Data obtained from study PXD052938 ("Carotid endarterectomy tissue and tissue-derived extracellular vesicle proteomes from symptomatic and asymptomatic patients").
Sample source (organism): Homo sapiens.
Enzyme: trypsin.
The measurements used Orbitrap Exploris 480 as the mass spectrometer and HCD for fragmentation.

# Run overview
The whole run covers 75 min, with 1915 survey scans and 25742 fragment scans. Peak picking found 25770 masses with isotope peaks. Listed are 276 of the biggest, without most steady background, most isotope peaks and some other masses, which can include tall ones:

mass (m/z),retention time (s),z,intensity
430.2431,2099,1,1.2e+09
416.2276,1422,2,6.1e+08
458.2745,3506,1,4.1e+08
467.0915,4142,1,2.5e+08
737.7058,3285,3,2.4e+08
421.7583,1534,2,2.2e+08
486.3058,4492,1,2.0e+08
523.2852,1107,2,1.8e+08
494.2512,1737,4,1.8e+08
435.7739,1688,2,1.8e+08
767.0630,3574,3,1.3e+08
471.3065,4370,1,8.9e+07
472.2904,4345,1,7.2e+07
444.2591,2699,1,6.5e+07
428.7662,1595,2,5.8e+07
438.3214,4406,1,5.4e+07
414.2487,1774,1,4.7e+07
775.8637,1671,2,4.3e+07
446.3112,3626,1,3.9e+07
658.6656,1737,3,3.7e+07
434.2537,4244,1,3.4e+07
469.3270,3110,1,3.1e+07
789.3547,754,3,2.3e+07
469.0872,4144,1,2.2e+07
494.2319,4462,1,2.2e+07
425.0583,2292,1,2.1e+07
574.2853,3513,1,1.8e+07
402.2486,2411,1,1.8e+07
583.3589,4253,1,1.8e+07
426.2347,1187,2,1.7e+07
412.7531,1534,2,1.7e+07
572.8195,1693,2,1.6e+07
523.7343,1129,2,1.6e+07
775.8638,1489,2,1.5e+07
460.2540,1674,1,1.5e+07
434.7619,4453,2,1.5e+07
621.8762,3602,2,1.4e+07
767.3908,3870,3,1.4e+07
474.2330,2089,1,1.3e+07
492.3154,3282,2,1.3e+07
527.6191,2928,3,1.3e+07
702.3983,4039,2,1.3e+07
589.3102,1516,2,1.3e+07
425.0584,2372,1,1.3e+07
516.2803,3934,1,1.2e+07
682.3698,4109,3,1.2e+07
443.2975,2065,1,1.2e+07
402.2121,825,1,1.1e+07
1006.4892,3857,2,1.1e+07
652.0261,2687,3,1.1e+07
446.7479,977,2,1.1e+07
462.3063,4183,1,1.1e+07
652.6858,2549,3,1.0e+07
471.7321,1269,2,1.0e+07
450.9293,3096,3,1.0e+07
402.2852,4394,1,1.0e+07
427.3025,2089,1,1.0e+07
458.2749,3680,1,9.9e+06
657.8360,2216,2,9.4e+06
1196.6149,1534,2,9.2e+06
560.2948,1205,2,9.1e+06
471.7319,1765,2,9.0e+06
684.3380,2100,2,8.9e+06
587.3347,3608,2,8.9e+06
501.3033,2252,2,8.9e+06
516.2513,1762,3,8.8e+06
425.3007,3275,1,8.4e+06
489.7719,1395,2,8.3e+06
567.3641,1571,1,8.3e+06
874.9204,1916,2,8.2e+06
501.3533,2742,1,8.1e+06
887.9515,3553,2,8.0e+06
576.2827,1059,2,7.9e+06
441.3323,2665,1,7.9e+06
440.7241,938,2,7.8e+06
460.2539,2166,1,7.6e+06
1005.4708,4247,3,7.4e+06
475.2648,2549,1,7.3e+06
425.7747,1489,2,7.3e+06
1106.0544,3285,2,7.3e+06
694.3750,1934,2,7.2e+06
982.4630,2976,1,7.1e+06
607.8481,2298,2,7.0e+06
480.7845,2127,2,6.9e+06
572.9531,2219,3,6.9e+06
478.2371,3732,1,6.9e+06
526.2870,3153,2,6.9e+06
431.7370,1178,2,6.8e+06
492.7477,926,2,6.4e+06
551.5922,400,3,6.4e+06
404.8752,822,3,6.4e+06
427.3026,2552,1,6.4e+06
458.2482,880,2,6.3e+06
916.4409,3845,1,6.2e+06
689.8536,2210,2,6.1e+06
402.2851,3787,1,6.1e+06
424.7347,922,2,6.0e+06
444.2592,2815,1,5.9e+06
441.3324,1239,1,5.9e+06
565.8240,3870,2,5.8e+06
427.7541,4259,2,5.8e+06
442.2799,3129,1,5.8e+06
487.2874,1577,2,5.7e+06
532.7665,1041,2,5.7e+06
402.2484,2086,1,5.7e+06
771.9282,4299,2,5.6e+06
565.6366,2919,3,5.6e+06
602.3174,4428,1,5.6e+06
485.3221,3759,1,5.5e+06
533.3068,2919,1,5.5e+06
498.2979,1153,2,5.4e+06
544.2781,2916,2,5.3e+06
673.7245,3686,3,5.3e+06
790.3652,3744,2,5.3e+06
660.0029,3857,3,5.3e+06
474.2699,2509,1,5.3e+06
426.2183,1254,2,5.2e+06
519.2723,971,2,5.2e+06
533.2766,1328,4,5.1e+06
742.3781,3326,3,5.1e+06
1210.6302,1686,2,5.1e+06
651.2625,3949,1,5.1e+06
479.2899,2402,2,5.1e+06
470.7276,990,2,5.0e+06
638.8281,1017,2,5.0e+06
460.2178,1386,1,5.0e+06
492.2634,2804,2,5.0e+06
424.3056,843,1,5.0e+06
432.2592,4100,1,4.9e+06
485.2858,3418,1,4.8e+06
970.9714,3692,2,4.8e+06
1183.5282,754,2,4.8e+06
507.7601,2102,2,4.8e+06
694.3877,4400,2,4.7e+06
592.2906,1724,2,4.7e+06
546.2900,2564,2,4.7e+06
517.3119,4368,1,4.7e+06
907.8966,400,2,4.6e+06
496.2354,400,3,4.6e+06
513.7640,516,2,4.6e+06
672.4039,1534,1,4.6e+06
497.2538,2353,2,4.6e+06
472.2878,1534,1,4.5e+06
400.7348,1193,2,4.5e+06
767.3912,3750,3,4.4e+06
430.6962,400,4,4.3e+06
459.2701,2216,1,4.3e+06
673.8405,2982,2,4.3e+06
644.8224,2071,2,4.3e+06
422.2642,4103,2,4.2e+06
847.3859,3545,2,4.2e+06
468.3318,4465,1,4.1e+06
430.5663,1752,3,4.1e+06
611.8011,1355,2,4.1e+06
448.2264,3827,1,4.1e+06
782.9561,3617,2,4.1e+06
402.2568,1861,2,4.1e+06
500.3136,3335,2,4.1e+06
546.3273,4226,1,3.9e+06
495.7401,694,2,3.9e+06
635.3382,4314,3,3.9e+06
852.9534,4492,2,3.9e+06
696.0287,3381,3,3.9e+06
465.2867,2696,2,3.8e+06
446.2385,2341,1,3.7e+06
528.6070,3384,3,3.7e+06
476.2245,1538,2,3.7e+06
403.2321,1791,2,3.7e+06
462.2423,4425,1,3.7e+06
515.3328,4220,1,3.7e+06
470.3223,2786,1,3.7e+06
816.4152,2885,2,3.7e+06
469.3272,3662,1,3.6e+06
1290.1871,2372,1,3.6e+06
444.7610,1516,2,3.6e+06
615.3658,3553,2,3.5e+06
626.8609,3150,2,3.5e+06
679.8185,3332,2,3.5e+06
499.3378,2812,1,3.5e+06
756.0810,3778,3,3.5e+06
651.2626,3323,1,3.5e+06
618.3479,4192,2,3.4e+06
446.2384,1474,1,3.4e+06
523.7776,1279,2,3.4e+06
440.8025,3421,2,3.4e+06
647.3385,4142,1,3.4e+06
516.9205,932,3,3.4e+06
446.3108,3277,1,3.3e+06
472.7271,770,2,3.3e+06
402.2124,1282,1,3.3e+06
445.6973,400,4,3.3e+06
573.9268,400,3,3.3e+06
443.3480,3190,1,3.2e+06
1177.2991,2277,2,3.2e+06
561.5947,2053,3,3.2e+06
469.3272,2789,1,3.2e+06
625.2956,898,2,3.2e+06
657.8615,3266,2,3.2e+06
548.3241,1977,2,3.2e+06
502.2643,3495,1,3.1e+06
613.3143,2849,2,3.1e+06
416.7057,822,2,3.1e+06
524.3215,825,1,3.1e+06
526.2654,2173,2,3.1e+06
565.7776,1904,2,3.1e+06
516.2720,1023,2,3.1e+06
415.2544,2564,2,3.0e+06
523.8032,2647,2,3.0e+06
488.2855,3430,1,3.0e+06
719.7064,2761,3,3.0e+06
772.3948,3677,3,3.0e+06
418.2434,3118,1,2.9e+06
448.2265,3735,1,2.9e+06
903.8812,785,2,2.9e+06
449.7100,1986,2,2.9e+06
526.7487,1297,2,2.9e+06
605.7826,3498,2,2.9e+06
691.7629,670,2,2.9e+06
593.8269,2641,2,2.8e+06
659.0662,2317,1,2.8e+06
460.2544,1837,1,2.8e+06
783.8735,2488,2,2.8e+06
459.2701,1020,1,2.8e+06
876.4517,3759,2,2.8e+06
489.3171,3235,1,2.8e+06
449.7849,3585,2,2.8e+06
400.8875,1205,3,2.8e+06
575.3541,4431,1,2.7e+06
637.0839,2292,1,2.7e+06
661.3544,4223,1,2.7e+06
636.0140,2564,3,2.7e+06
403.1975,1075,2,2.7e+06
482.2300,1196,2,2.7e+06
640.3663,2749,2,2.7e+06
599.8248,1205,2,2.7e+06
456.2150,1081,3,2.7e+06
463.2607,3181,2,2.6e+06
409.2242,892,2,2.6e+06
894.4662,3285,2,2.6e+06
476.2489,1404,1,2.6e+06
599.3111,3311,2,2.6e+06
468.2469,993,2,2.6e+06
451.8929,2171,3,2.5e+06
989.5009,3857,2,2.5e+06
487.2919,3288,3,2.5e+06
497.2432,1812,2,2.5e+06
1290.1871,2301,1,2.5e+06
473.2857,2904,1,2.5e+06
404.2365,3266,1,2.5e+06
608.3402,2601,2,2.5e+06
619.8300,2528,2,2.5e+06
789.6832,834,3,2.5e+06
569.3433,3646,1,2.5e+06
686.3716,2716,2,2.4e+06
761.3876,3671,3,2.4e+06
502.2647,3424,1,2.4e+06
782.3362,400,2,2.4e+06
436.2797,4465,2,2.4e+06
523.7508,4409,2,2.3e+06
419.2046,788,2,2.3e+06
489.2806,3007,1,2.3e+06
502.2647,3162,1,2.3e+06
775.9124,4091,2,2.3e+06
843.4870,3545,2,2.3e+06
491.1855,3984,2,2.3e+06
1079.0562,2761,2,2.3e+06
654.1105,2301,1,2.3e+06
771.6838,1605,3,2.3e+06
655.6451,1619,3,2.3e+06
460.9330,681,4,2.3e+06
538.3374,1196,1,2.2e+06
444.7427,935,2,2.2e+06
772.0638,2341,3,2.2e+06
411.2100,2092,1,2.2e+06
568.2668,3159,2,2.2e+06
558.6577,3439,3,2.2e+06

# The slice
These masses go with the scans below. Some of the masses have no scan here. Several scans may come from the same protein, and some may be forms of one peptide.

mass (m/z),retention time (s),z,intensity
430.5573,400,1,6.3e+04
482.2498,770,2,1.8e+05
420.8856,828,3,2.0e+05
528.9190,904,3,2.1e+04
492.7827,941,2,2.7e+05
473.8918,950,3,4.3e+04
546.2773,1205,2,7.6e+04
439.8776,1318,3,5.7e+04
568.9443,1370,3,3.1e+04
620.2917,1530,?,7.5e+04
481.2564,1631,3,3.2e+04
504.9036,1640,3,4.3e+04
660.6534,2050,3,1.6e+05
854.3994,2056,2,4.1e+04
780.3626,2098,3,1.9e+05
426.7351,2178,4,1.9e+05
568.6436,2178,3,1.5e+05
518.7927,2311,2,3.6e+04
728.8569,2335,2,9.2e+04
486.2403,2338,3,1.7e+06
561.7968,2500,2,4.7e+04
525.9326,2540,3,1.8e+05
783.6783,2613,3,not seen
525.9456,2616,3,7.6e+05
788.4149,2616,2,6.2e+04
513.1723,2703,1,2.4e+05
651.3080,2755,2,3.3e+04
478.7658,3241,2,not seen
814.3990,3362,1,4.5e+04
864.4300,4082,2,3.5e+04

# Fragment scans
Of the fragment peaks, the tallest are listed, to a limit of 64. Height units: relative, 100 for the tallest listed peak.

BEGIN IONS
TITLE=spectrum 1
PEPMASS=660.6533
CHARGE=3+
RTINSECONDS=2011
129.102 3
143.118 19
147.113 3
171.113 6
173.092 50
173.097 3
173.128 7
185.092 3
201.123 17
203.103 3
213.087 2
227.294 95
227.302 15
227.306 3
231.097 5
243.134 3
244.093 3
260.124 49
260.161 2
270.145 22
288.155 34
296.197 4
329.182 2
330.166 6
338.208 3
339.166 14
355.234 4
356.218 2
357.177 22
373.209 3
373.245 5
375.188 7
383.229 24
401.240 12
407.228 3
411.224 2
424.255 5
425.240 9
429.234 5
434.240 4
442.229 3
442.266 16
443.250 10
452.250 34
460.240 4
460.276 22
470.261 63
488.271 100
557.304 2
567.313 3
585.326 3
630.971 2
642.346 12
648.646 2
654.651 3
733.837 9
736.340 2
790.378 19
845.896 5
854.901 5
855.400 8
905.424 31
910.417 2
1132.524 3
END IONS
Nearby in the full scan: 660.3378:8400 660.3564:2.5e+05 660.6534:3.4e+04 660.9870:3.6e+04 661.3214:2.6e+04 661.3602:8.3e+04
Sequences that fit:
1. AVTELGRPDAEYW(+15.99)NSQK, 20%
2. AVTELGRP(+15.99)DAEYWNSQK, 15%
Same sequence; the site is what is uncertain.
Protein: HLA class II histocompatibility antigen, DRB1 beta chain (HLA-DRB1, P01911) (or a close relative), if the peptide is right
Fragment matches (first sequence):
147.113 → y1
733.837 → y12++
790.378 → y13++
854.901 → y14++
905.424 → y15++
171.113 → b2
129.102 → y1-H2O
173.092 → y3-NH3++
845.896 → y14-H2O++
143.118 → a2
654.651 → p-H2O+++
855.400 → y14++ 13C

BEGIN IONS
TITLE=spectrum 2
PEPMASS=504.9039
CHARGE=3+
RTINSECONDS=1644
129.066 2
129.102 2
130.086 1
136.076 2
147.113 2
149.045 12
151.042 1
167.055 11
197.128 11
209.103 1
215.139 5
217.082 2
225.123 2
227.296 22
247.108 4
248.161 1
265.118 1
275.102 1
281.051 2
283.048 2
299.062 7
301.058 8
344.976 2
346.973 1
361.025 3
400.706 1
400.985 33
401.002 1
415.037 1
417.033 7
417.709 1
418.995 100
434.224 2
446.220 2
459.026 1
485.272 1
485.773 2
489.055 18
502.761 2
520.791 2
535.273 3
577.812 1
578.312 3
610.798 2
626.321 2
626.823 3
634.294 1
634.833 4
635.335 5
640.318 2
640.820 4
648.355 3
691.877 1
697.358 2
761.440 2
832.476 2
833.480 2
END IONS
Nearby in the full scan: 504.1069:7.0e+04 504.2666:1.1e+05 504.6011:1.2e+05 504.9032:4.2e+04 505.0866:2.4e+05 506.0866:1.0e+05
Sequences that fit:
1. EYDTLGHSAFTSGK, 90%
Protein: DnaJ homolog subfamily B member 9 (DNAJB9, Q9UBS3)
Fragment matches:
147.113 → y1
697.358 → y7
417.709 → y8++
446.220 → y9++
502.761 → y10++
610.798 → y12++
129.102 → y1-H2O
130.086 → y1-NH3
275.102 → b2-H2O
265.118 → a2
136.076 → imm(Y)

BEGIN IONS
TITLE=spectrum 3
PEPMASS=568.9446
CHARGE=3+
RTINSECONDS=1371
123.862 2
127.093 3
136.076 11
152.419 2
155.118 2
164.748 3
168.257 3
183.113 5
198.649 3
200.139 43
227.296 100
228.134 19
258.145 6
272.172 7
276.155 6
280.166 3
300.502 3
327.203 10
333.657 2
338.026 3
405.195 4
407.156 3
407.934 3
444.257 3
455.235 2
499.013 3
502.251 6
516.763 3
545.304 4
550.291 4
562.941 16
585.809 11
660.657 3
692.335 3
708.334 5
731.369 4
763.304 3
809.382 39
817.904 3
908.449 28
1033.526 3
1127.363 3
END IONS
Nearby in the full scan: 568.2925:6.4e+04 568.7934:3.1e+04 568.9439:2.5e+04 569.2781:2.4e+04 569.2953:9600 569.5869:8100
Sequences that fit:
1. QDYQAVRNEVPEEK, 99%
Protein: Plasma membrane calcium-transporting ATPase 4 (ATP2B4, P23634)
Fragment matches:
276.155 → y2
405.195 → y3
502.251 → y4
550.291 → y9++
585.809 → y10++
731.369 → y12++
407.156 → b3
258.145 → y2-H2O
562.941 → p-H2O+++
136.076 → imm(Y)

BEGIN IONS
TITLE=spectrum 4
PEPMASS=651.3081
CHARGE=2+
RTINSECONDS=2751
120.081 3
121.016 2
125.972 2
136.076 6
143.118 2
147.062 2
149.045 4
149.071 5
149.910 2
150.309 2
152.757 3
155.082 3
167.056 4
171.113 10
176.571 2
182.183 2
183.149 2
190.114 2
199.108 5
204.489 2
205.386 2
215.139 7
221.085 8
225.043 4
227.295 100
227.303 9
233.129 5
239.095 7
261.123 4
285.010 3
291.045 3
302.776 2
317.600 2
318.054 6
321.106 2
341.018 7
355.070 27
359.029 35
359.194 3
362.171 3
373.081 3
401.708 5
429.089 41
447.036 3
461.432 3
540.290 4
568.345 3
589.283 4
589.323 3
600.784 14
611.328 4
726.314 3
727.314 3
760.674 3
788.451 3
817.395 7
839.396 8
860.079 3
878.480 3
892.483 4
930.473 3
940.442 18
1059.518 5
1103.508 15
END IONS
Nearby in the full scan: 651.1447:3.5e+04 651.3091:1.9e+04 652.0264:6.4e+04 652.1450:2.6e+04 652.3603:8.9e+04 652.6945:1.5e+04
Sequences that fit:
1. TPYTIM(+31.99)FGPDK, 90%
Protein: Calnexin (CANX, P27824)
Fragment matches:
359.194 → y3
726.314 → y6
839.396 → y7
940.442 → y8
1103.508 → y9
600.784 → y10++
199.108 → b2
362.171 → b3
171.113 → a2
120.081 → imm(F)
136.076 → imm(Y)

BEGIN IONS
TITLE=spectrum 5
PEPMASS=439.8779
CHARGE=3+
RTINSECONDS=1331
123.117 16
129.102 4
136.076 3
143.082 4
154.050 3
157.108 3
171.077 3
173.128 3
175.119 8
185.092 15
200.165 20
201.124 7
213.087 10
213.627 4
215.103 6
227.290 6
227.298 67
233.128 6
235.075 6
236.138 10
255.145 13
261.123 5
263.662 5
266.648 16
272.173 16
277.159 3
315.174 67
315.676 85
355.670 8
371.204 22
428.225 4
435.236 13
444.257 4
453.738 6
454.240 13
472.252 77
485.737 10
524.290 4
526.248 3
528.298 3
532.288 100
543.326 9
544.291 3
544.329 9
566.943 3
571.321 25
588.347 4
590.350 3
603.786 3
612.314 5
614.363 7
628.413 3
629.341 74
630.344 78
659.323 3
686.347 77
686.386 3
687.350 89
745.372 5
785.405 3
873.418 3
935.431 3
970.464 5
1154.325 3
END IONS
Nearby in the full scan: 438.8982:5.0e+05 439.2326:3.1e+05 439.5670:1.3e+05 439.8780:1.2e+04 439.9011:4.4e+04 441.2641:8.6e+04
Sequences that fit:
1. ISM(+15.99)PDVDLHM(+15.99)K, 35%
Protein: Neuroblast differentiation-associated protein AHNAK (AHNAK, Q09666), if the peptide is right
Fragment matches:
544.291 → y4
659.323 → y5
873.418 → y7
970.464 → y8
485.737 → y8++
201.124 → b2
129.102 → y1-H2O
453.738 → y8-CH4SO++
173.128 → a2

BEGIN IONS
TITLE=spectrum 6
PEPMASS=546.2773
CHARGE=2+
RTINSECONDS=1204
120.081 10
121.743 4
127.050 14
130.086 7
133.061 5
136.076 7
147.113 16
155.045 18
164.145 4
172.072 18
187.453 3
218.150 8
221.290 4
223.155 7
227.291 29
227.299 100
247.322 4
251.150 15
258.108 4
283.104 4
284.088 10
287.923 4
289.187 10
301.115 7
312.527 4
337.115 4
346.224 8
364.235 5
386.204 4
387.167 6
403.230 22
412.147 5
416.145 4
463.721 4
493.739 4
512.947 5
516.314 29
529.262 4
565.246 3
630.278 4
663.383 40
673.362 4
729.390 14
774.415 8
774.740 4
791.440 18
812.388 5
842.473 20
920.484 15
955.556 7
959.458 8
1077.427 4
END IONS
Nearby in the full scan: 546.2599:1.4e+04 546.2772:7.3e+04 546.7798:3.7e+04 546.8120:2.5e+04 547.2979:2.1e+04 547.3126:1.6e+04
Sequences that fit:
1. GNEQFINAAK, 99%
Protein: Trypsin (P00761, Sus scrofa) (or a close relative), a common contaminant
Fragment matches:
147.113 → y1
218.150 → y2
289.187 → y3
403.230 → y4
516.314 → y5
663.383 → y6
791.440 → y7
920.484 → y8
172.072 → b2
301.115 → b3
130.086 → y1-NH3
386.204 → y4-NH3
774.415 → y7-NH3
155.045 → b2-NH3
283.104 → b3-H2O
284.088 → b3-NH3
412.147 → b4-NH3
258.108 → internal EQ
120.081 → imm(F)

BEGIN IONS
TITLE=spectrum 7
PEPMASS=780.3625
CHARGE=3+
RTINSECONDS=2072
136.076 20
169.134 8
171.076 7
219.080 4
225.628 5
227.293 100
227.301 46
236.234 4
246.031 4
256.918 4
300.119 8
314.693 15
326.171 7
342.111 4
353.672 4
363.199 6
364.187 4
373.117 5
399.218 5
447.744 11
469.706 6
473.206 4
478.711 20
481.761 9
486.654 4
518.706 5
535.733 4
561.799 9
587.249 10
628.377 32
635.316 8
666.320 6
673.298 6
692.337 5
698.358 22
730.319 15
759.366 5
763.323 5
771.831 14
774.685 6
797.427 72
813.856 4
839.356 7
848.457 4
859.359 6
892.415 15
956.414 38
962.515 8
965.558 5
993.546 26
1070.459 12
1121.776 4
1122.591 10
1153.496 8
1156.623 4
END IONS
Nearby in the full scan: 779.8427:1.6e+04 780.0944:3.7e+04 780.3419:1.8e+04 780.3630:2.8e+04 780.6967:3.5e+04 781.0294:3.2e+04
Sequences that fit:
1. NGQRLEVPVEM(+15.99)NPEGYM(+15.99)TSR, 99%
Protein: Basal cell adhesion molecule (BCAM, P50895)
Fragment matches:
363.199 → y3
673.298 → y5
730.319 → y6
859.359 → y7
956.414 → y8
478.711 → y8++
1070.459 → y9
535.733 → y9++
771.831 → y13++
698.358 → b6
797.427 → b7
399.218 → b7++
447.744 → b8++
993.546 → b9
1122.591 → b10
561.799 → b10++
635.316 → b11++
692.337 → b12++
666.320 → y6-CH4SO
892.415 → y8-CH4SO
469.706 → y8-H2O++
1153.496 → y10-CH4SO
763.323 → y13-NH3++
965.558 → a9
774.685 → p-NH3+++
326.171 → internal EVP
473.206 → internal PVEM(+15.99)
587.249 → internal PVEM(+15.99)N
136.076 → imm(Y)

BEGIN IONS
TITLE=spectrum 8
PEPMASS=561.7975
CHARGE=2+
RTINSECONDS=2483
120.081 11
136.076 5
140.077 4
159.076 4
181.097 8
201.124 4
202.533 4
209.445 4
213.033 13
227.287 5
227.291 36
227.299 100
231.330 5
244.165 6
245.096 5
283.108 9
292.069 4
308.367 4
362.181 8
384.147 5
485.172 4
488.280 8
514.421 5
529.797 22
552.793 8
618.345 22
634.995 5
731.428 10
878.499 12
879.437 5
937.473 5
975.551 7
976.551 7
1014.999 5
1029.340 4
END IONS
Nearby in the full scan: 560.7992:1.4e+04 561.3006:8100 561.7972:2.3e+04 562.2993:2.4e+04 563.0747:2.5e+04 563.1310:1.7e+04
Sequences that fit:
1. M(+15.99)PFLSISSPK, 99%
Protein: Neuroblast differentiation-associated protein AHNAK (AHNAK, Q09666)
Fragment matches:
244.165 → y2
618.345 → y6
731.428 → y7
878.499 → y8
975.551 → y9
488.280 → y9++
245.096 → b2
181.097 → b2-CH4SO
529.797 → p-CH4SO++
552.793 → p-H2O++
120.081 → imm(F)
976.551 → y9 13C

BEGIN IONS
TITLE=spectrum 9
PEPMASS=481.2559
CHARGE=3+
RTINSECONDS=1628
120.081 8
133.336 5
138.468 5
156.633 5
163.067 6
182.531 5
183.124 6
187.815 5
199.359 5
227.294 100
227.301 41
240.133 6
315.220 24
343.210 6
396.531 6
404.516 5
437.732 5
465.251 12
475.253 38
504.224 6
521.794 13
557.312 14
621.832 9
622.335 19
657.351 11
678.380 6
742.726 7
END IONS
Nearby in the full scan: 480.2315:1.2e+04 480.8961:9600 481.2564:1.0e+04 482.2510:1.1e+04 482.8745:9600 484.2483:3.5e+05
Sequences that fit:
1. QAEALRPFGEAPR, 99%
Protein: Glypican-1 (GPC1, P35052)
Fragment matches:
343.210 → y3
465.251 → y8++
521.794 → y9++
557.312 → y10++
621.832 → y11++
657.351 → y12++
475.253 → p-H2O+++
120.081 → imm(F)

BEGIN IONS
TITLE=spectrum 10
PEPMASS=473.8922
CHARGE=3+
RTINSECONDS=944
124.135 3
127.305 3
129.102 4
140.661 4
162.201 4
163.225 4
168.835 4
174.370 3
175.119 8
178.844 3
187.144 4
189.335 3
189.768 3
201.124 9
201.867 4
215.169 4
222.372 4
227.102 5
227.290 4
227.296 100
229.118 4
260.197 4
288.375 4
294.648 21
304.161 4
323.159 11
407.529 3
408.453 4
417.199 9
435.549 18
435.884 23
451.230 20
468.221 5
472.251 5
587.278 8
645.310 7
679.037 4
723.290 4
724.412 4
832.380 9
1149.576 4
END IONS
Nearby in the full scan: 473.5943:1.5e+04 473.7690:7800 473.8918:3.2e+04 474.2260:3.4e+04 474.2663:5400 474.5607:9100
Sequences that fit:
1. DIRSDTSGHFER, 99%
Protein: Annexin A7 (ANXA7, P20073)
Fragment matches:
175.119 → y1
304.161 → y2
451.230 → y3
294.648 → y4++
645.310 → y5
323.159 → y5++
417.199 → y7++
435.549 → y11+++
229.118 → b2
472.251 → b4
587.278 → b5
832.380 → b8
201.124 → a2
468.221 → p-NH3+++
435.884 → y11+++ 13C

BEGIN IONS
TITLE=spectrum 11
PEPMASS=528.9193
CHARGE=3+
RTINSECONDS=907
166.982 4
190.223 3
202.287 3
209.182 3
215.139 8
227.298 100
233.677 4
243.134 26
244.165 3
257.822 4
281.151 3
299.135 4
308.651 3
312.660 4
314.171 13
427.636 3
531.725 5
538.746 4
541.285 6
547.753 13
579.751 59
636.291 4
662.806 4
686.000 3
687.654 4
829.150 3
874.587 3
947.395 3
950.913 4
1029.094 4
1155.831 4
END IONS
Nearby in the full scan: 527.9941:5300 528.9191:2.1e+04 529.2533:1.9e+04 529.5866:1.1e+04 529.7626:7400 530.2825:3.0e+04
Sequences that fit:
1. LEAIPNSGM(+15.99)DHTQR, 90%
Protein: Choline transporter-like protein 1 (SLC44A1, Q8WWI5)
Fragment matches:
541.285 → y4
947.395 → y8
579.751 → y10++
636.291 → y11++
243.134 → b2
314.171 → b3
547.753 → y10-CH4SO++
662.806 → y12-H2O++
215.139 → a2
299.135 → internal PNS

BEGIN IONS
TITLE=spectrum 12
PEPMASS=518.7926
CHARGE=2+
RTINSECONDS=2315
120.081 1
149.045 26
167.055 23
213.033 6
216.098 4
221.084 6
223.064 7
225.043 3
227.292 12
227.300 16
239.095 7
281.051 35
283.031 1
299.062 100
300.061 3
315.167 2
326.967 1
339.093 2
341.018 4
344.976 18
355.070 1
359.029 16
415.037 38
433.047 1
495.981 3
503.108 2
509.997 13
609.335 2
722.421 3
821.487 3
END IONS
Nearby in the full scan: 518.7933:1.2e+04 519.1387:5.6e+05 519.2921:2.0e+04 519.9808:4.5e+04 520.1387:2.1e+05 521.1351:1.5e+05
Sequences that fit:
1. SQVLFSVTR, 90%
Protein: Chondroitin sulfate proteoglycan 4 (CSPG4, Q6UVK1)
Fragment matches:
609.335 → y5
722.421 → y6
821.487 → y7
216.098 → b2
315.167 → b3
120.081 → imm(F)

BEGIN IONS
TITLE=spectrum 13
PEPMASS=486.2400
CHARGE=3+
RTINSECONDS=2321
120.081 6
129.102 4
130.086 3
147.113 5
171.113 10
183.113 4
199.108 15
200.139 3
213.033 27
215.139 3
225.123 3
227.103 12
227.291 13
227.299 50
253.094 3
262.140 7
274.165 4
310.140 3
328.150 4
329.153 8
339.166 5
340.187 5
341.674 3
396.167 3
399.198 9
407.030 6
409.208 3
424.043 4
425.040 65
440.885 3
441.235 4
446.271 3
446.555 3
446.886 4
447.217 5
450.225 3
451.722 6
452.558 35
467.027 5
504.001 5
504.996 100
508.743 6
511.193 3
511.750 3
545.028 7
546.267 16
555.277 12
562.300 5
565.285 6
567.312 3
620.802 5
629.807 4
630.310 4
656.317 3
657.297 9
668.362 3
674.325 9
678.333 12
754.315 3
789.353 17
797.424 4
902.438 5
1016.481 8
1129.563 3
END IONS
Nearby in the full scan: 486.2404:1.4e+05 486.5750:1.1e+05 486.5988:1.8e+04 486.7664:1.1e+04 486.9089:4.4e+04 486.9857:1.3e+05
Sequences that fit:
1. TPELNLDQFHDK, 99%
Protein: Calnexin (CANX, P27824)
Fragment matches:
147.113 → y1
262.140 → y2
399.198 → y3
546.267 → y4
674.325 → y5
789.353 → y6
902.438 → y7
451.722 → y7++
1016.481 → y8
508.743 → y8++
1129.563 → y9
565.285 → y9++
629.807 → y10++
678.333 → y11++
452.558 → y11+++
199.108 → b2
328.150 → b3
441.235 → b4
555.277 → b5
668.362 → b6
129.102 → y1-H2O
130.086 → y1-NH3
656.317 → y5-H2O
657.297 → y5-NH3
329.153 → y5-NH3++
620.802 → y10-H2O++
310.140 → b3-H2O
171.113 → a2
340.187 → internal PEL
567.312 → internal PELNL
120.081 → imm(F)
630.310 → y10++ 13C

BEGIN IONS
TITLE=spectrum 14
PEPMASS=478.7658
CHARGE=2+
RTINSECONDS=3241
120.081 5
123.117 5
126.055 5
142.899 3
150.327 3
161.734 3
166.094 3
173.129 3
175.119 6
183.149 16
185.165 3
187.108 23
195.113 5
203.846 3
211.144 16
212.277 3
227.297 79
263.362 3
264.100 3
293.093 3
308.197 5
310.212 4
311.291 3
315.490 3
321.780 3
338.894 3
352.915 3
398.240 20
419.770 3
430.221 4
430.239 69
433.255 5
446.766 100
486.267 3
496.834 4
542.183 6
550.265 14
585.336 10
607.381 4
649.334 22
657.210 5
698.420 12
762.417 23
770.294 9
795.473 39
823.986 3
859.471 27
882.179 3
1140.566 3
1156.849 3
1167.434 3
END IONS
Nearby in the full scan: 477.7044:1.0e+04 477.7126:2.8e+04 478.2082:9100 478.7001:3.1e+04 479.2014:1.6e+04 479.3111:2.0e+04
Sequences that fit:
1. PPLVEVM(+15.99)R, 99%
Protein: Basal cell adhesion molecule (BCAM, P50895)
Fragment matches:
175.119 → y1
550.265 → y4
649.334 → y5
762.417 → y6
859.471 → y7
430.239 → y7++
195.113 → b2
308.197 → b3
486.267 → y4-CH4SO
585.336 → y5-CH4SO
698.420 → y6-CH4SO
795.473 → y7-CH4SO
398.240 → y7-CH4SO++
446.766 → p-CH4SO++
310.212 → internal PLV

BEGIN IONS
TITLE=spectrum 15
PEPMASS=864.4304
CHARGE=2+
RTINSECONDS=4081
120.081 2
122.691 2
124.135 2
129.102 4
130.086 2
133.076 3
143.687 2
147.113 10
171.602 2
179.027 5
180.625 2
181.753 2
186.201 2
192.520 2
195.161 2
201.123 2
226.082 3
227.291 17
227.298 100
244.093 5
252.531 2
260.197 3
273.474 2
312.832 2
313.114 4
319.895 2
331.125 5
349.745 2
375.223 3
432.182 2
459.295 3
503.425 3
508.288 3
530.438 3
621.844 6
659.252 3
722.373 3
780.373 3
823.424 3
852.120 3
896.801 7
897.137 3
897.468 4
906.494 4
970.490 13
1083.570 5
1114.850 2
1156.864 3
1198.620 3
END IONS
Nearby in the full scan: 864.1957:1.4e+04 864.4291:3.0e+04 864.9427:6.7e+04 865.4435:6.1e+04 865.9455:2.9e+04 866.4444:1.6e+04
Sequences that fit:
1. ENSLSNLFTM(+15.99)TVEVK, 99%
Protein: Transmembrane protein 87A (TMEM87A, Q8NBN3)
Fragment matches:
147.113 → y1
375.223 → y3
722.373 → y6
823.424 → y7
970.490 → y8
1083.570 → y9
244.093 → b2
331.125 → b3
129.102 → y1-H2O
130.086 → y1-NH3
906.494 → y8-CH4SO
226.082 → b2-H2O
313.114 → b3-H2O
120.081 → imm(F)

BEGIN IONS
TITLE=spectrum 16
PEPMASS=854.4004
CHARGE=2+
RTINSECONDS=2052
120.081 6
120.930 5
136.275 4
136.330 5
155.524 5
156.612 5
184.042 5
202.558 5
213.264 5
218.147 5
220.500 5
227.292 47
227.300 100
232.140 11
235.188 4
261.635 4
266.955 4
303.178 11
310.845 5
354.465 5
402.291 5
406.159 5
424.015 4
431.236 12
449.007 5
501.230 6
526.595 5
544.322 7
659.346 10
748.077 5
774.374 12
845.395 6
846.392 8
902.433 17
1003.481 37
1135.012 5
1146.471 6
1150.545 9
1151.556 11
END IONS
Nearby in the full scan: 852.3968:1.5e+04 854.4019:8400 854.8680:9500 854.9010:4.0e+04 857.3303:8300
Sequences that fit:
1. LSDGQGFTQDDIQAGR, 99%
Protein: Chondroitin sulfate proteoglycan 4 (CSPG4, Q6UVK1)
Fragment matches:
232.140 → y2
303.178 → y3
431.236 → y4
544.322 → y5
659.346 → y6
774.374 → y7
902.433 → y8
1003.481 → y9
1150.545 → y10
501.230 → b5
1146.471 → b11-H2O
845.395 → p-H2O++
120.081 → imm(F)
1151.556 → y10 13C

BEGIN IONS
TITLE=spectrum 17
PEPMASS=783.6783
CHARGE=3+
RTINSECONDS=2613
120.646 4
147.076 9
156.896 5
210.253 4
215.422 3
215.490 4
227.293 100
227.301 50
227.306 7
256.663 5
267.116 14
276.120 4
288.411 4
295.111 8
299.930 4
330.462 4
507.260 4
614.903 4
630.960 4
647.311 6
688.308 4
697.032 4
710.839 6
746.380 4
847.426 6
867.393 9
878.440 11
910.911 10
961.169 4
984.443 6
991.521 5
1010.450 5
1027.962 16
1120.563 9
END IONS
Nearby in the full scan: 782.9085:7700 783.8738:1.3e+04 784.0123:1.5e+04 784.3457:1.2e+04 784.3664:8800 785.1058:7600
Sequences that fit:
1. M(+15.99)FSFSGFDSTNQHTVQTENR, 90%
Protein: DnaJ homolog subfamily B member 9 (DNAJB9, Q9UBS3)
Fragment matches:
647.311 → y5
746.380 → y6
847.426 → y7
867.393 → y15++
910.911 → y16++
984.443 → y17++
1027.962 → y18++
295.111 → b2
267.116 → a2

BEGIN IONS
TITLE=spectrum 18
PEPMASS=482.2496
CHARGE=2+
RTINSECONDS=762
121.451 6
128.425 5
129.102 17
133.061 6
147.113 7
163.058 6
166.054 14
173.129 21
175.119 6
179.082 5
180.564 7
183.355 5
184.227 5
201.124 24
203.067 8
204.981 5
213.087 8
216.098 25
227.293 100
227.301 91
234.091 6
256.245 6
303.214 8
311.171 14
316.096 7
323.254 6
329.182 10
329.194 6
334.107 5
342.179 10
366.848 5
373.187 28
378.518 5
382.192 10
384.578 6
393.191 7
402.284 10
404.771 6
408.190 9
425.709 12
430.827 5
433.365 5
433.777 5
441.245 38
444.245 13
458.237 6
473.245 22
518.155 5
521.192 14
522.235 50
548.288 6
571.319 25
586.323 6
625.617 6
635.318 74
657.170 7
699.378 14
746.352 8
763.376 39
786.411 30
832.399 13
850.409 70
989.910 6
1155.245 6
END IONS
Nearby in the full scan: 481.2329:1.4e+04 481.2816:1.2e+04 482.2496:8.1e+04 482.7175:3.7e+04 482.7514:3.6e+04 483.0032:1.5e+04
Sequences that fit:
1. ISQLEM(+15.99)AR, 99%
Protein: Moesin (MSN, P26038)
Fragment matches:
175.119 → y1
393.191 → y3
522.235 → y4
635.318 → y5
763.376 → y6
382.192 → y6++
850.409 → y7
425.709 → y7++
201.124 → b2
329.182 → b3
329.194 → y3-CH4SO
458.237 → y4-CH4SO
571.319 → y5-CH4SO
699.378 → y6-CH4SO
746.352 → y6-NH3
373.187 → y6-H2O++
786.411 → y7-CH4SO
832.399 → y7-H2O
311.171 → b3-H2O
173.129 → a2
473.245 → p-H2O++
216.098 → internal SQ

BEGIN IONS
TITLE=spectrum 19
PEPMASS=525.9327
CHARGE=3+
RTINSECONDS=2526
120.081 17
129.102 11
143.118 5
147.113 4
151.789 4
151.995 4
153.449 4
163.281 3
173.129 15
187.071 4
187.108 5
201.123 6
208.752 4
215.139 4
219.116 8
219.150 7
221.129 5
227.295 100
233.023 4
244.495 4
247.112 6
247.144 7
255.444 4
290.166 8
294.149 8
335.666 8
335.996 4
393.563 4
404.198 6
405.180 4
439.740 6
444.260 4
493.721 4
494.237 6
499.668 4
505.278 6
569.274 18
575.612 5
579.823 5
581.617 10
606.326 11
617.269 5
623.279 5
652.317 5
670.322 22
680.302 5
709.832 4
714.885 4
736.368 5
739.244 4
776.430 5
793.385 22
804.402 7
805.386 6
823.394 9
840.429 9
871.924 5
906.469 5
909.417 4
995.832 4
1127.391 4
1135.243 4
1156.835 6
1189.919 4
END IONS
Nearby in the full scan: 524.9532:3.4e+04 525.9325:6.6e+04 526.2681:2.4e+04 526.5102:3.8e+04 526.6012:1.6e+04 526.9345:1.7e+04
Sequences that fit:
1. LN(+0.98)HQLEGLTFQM(+15.99)K, 65%
2. LNHQ(+0.98)LEGLTFQM(+15.99)K, 35%
Same sequence; the site is what is uncertain.
Protein: Apolipoprotein A-IV (APOA4, P06727)
Fragment matches (first sequence):
147.113 → y1
294.149 → y2
569.274 → y4
670.322 → y5
335.666 → y5++
840.429 → y7
494.237 → b4
736.368 → b6
793.385 → b7
906.469 → b8
129.102 → y1-H2O
404.198 → y3-H2O
405.180 → y3-NH3
505.278 → y4-CH4SO
606.326 → y5-CH4SO
652.317 → y5-H2O
776.430 → y7-CH4SO
201.123 → a2
120.081 → imm(F)

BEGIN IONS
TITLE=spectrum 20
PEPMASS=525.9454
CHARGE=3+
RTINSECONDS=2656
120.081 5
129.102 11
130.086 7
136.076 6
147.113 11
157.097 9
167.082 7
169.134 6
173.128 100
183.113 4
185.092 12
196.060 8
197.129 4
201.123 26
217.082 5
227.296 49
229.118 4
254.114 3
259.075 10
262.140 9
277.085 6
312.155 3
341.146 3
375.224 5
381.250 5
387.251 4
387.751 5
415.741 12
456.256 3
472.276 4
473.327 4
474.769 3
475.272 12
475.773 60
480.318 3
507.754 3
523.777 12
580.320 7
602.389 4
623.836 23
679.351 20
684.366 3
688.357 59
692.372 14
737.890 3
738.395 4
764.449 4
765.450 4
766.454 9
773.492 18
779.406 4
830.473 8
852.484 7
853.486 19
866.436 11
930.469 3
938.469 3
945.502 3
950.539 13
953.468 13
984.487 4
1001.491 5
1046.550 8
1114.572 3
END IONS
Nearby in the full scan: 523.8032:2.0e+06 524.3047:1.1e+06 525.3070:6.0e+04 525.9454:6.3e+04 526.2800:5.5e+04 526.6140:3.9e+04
Sequences that fit:
1. TVESITDIRADIDK, 99%
Protein: Lysosome-associated membrane glycoprotein 1 (LAMP1, P11279)
Fragment matches:
147.113 → y1
262.140 → y2
375.224 → y3
830.473 → y7
415.741 → y7++
945.502 → y8
1046.550 → y9
523.777 → y9++
580.320 → y10++
623.836 → y11++
688.357 → y12++
737.890 → y13++
201.123 → b2
129.102 → y1-H2O
130.086 → y1-NH3
679.351 → y12-H2O++
183.113 → b2-H2O
312.155 → b3-H2O
173.128 → a2
217.082 → internal ES
229.118 → internal VE
456.256 → internal DIRA
738.395 → y13++ 13C

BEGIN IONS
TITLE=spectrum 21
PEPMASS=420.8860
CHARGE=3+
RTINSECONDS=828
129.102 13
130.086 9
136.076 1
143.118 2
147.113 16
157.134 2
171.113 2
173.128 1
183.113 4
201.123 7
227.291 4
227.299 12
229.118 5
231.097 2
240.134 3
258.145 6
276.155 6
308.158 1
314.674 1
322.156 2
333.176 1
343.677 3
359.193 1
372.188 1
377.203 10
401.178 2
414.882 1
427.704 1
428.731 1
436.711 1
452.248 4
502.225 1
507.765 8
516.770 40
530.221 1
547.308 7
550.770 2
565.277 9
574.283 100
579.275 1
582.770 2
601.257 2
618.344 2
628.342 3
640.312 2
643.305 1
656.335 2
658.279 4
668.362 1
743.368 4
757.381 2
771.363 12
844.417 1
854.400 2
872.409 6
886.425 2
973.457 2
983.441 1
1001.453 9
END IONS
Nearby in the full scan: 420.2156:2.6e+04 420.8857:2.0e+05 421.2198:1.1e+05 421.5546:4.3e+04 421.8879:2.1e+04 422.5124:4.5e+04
Sequences that fit:
1. LDEREAGITEK, 99%
Protein: Triosephosphate isomerase (TPI1, P60174)
Fragment matches:
147.113 → y1
276.155 → y2
377.203 → y3
547.308 → y5
618.344 → y6
452.248 → y8++
516.770 → y9++
574.283 → y10++
229.118 → b2
643.305 → b5
322.156 → b5++
771.363 → b7
129.102 → y1-H2O
130.086 → y1-NH3
258.145 → y2-H2O
359.193 → y3-H2O
507.765 → y9-H2O++
565.277 → y10-H2O++
201.123 → a2
743.368 → a7
414.882 → p-H2O+++
143.118 → internal GI-CO
171.113 → internal GI
231.097 → internal TE
401.178 → internal DER
530.221 → internal DERE

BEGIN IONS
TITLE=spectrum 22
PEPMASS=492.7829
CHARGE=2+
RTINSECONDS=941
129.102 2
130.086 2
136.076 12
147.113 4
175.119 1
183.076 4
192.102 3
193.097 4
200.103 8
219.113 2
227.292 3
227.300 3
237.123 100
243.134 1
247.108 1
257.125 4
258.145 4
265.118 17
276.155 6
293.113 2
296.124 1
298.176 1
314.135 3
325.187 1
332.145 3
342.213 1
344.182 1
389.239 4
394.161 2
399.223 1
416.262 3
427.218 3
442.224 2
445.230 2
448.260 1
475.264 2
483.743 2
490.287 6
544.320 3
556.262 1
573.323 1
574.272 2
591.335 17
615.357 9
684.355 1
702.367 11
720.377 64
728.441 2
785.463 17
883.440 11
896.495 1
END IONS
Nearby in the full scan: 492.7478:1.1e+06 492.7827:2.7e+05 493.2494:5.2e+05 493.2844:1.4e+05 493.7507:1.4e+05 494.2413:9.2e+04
Sequences that fit:
1. AQGIAQGAIR, 90%
Protein: Laminin subunit beta-2 (LAMB2, P55268)
Fragment matches:
175.119 → y1
416.262 → y4
544.320 → y5
615.357 → y6
728.441 → y7
785.463 → y8
200.103 → b2
257.125 → b3
342.213 → y3-NH3
896.495 → y9-NH3
183.076 → b2-NH3
Apparently also in the isolation window: TYETTLEK/2 at m/z 492.75, with y1 147.113, b2 265.118, y2 276.155, y3 389.239, b3 394.161, y4 490.287, y5 591.335, y6 720.377, y7 883.440

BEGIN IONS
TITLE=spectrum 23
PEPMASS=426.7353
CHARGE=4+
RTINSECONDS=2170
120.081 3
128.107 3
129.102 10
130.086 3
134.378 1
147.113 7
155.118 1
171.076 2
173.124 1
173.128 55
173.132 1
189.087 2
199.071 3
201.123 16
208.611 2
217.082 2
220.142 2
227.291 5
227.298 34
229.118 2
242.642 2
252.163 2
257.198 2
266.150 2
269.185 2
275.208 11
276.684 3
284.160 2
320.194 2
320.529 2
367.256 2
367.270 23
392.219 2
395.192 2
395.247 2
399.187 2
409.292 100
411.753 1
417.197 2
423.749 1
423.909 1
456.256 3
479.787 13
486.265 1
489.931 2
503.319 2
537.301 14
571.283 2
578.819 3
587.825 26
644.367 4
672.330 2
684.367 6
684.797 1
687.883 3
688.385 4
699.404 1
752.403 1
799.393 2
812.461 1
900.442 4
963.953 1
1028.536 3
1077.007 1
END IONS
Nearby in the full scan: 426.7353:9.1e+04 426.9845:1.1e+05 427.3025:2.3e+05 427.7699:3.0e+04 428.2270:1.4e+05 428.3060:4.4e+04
Compared with scan 20, the neutral mass is about 128.10 Da heavier. Recurring here: that scan's b2 and y1. Shifted by that mass, divided by the ion's charge: scan 20's y3 to 503.319 (y4 here), y7++ to 479.787 (y8++ here), y9++ to 587.825 (y10++ here), y10++ to 644.367 (y11++ here), y11++ to 687.883 (y12++ here).
Sequences that fit:
1. TVESITDIRADIDKK, 99%
Protein: Lysosome-associated membrane glycoprotein 1 (LAMP1, P11279)
Fragment matches:
147.113 → y1
275.208 → y2
503.319 → y4
252.163 → y4++
479.787 → y8++
320.194 → y8+++
537.301 → y9++
587.825 → y10++
392.219 → y10+++
644.367 → y11++
687.883 → y12++
752.403 → y13++
201.123 → b2
417.197 → b4
129.102 → y1-H2O
130.086 → y1-NH3
257.198 → y2-H2O
578.819 → y10-H2O++
399.187 → b4-H2O
173.128 → a2
456.256 → internal DIRA
486.265 → internal TDIR
320.529 → y8+++ 13C
688.385 → y12++ 13C

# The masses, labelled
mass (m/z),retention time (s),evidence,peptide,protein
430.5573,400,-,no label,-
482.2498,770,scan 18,ISQLEM(+15.99)AR,MSN
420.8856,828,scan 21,LDEREAGITEK,TPI1
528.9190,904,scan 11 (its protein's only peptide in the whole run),LEAIPNSGM(+15.99)DHTQR,SLC44A1 (rests on one peptide)
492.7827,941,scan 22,AQGIAQGAIR,LAMB2
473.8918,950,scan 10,DIRSDTSGHFER,ANXA7
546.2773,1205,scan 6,GNEQFINAAK,"Trypsin (P00761) of Sus scrofa (or a close relative), a contaminant"
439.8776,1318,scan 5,ISM(+15.99)PDVDLHM(+15.99)K (only a guess),"AHNAK, if the peptide is right"
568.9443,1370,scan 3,QDYQAVRNEVPEEK,ATP2B4
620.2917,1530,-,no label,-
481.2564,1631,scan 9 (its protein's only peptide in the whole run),QAEALRPFGEAPR,GPC1 (rests on one peptide)
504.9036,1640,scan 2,EYDTLGHSAFTSGK,DNAJB9
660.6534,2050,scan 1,AVTELGRPDAEYW(+15.99)NSQK (only a guess),"HLA-DRB1 (or a close relative), if the peptide is right"
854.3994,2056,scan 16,LSDGQGFTQDDIQAGR,CSPG4
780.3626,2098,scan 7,NGQRLEVPVEM(+15.99)NPEGYM(+15.99)TSR,BCAM
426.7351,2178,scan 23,TVESITDIRADIDKK,LAMP1
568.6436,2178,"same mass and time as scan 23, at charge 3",TVESITDIRADIDKK,LAMP1
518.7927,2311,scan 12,SQVLFSVTR,CSPG4
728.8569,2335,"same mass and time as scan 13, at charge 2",TPELNLDQFHDK,CANX
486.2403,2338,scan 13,TPELNLDQFHDK,CANX
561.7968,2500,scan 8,M(+15.99)PFLSISSPK,AHNAK
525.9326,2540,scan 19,LN(+0.98)HQLEGLTFQM(+15.99)K (site uncertain),APOA4
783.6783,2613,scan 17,M(+15.99)FSFSGFDSTNQHTVQTENR,DNAJB9
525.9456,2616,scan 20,TVESITDIRADIDK,LAMP1
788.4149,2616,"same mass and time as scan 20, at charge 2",TVESITDIRADIDK,LAMP1
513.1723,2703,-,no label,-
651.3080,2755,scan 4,TPYTIM(+31.99)FGPDK,CANX
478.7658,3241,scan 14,PPLVEVM(+15.99)R,BCAM
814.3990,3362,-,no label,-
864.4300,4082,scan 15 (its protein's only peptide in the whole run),ENSLSNLFTM(+15.99)TVEVK,TMEM87A (rests on one peptide)

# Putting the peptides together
- Scans 2 and 17: 2 peptides of DnaJ homolog subfamily B member 9 (DNAJB9, Q9UBS3). These scans cover residues 85-98 and 176-195 of its 223 residues.
- Scans 4 and 13: 2 peptides of Calnexin (CANX, P27824). These scans cover residues 171-193 of its 592 residues.
- Scans 7 and 14: 2 peptides of Basal cell adhesion molecule (BCAM, P50895). These scans cover residues 38-45 and 188-207 of its 628 residues.
- Scans 12 and 16: 2 peptides of Chondroitin sulfate proteoglycan 4 (CSPG4, Q6UVK1). These scans cover residues 466-474 and 841-856 of its 2322 residues.
- Scans 20 and 23: 2 peptides of Lysosome-associated membrane glycoprotein 1 (LAMP1, P11279). These scans cover residues 138-152 of its 417 residues.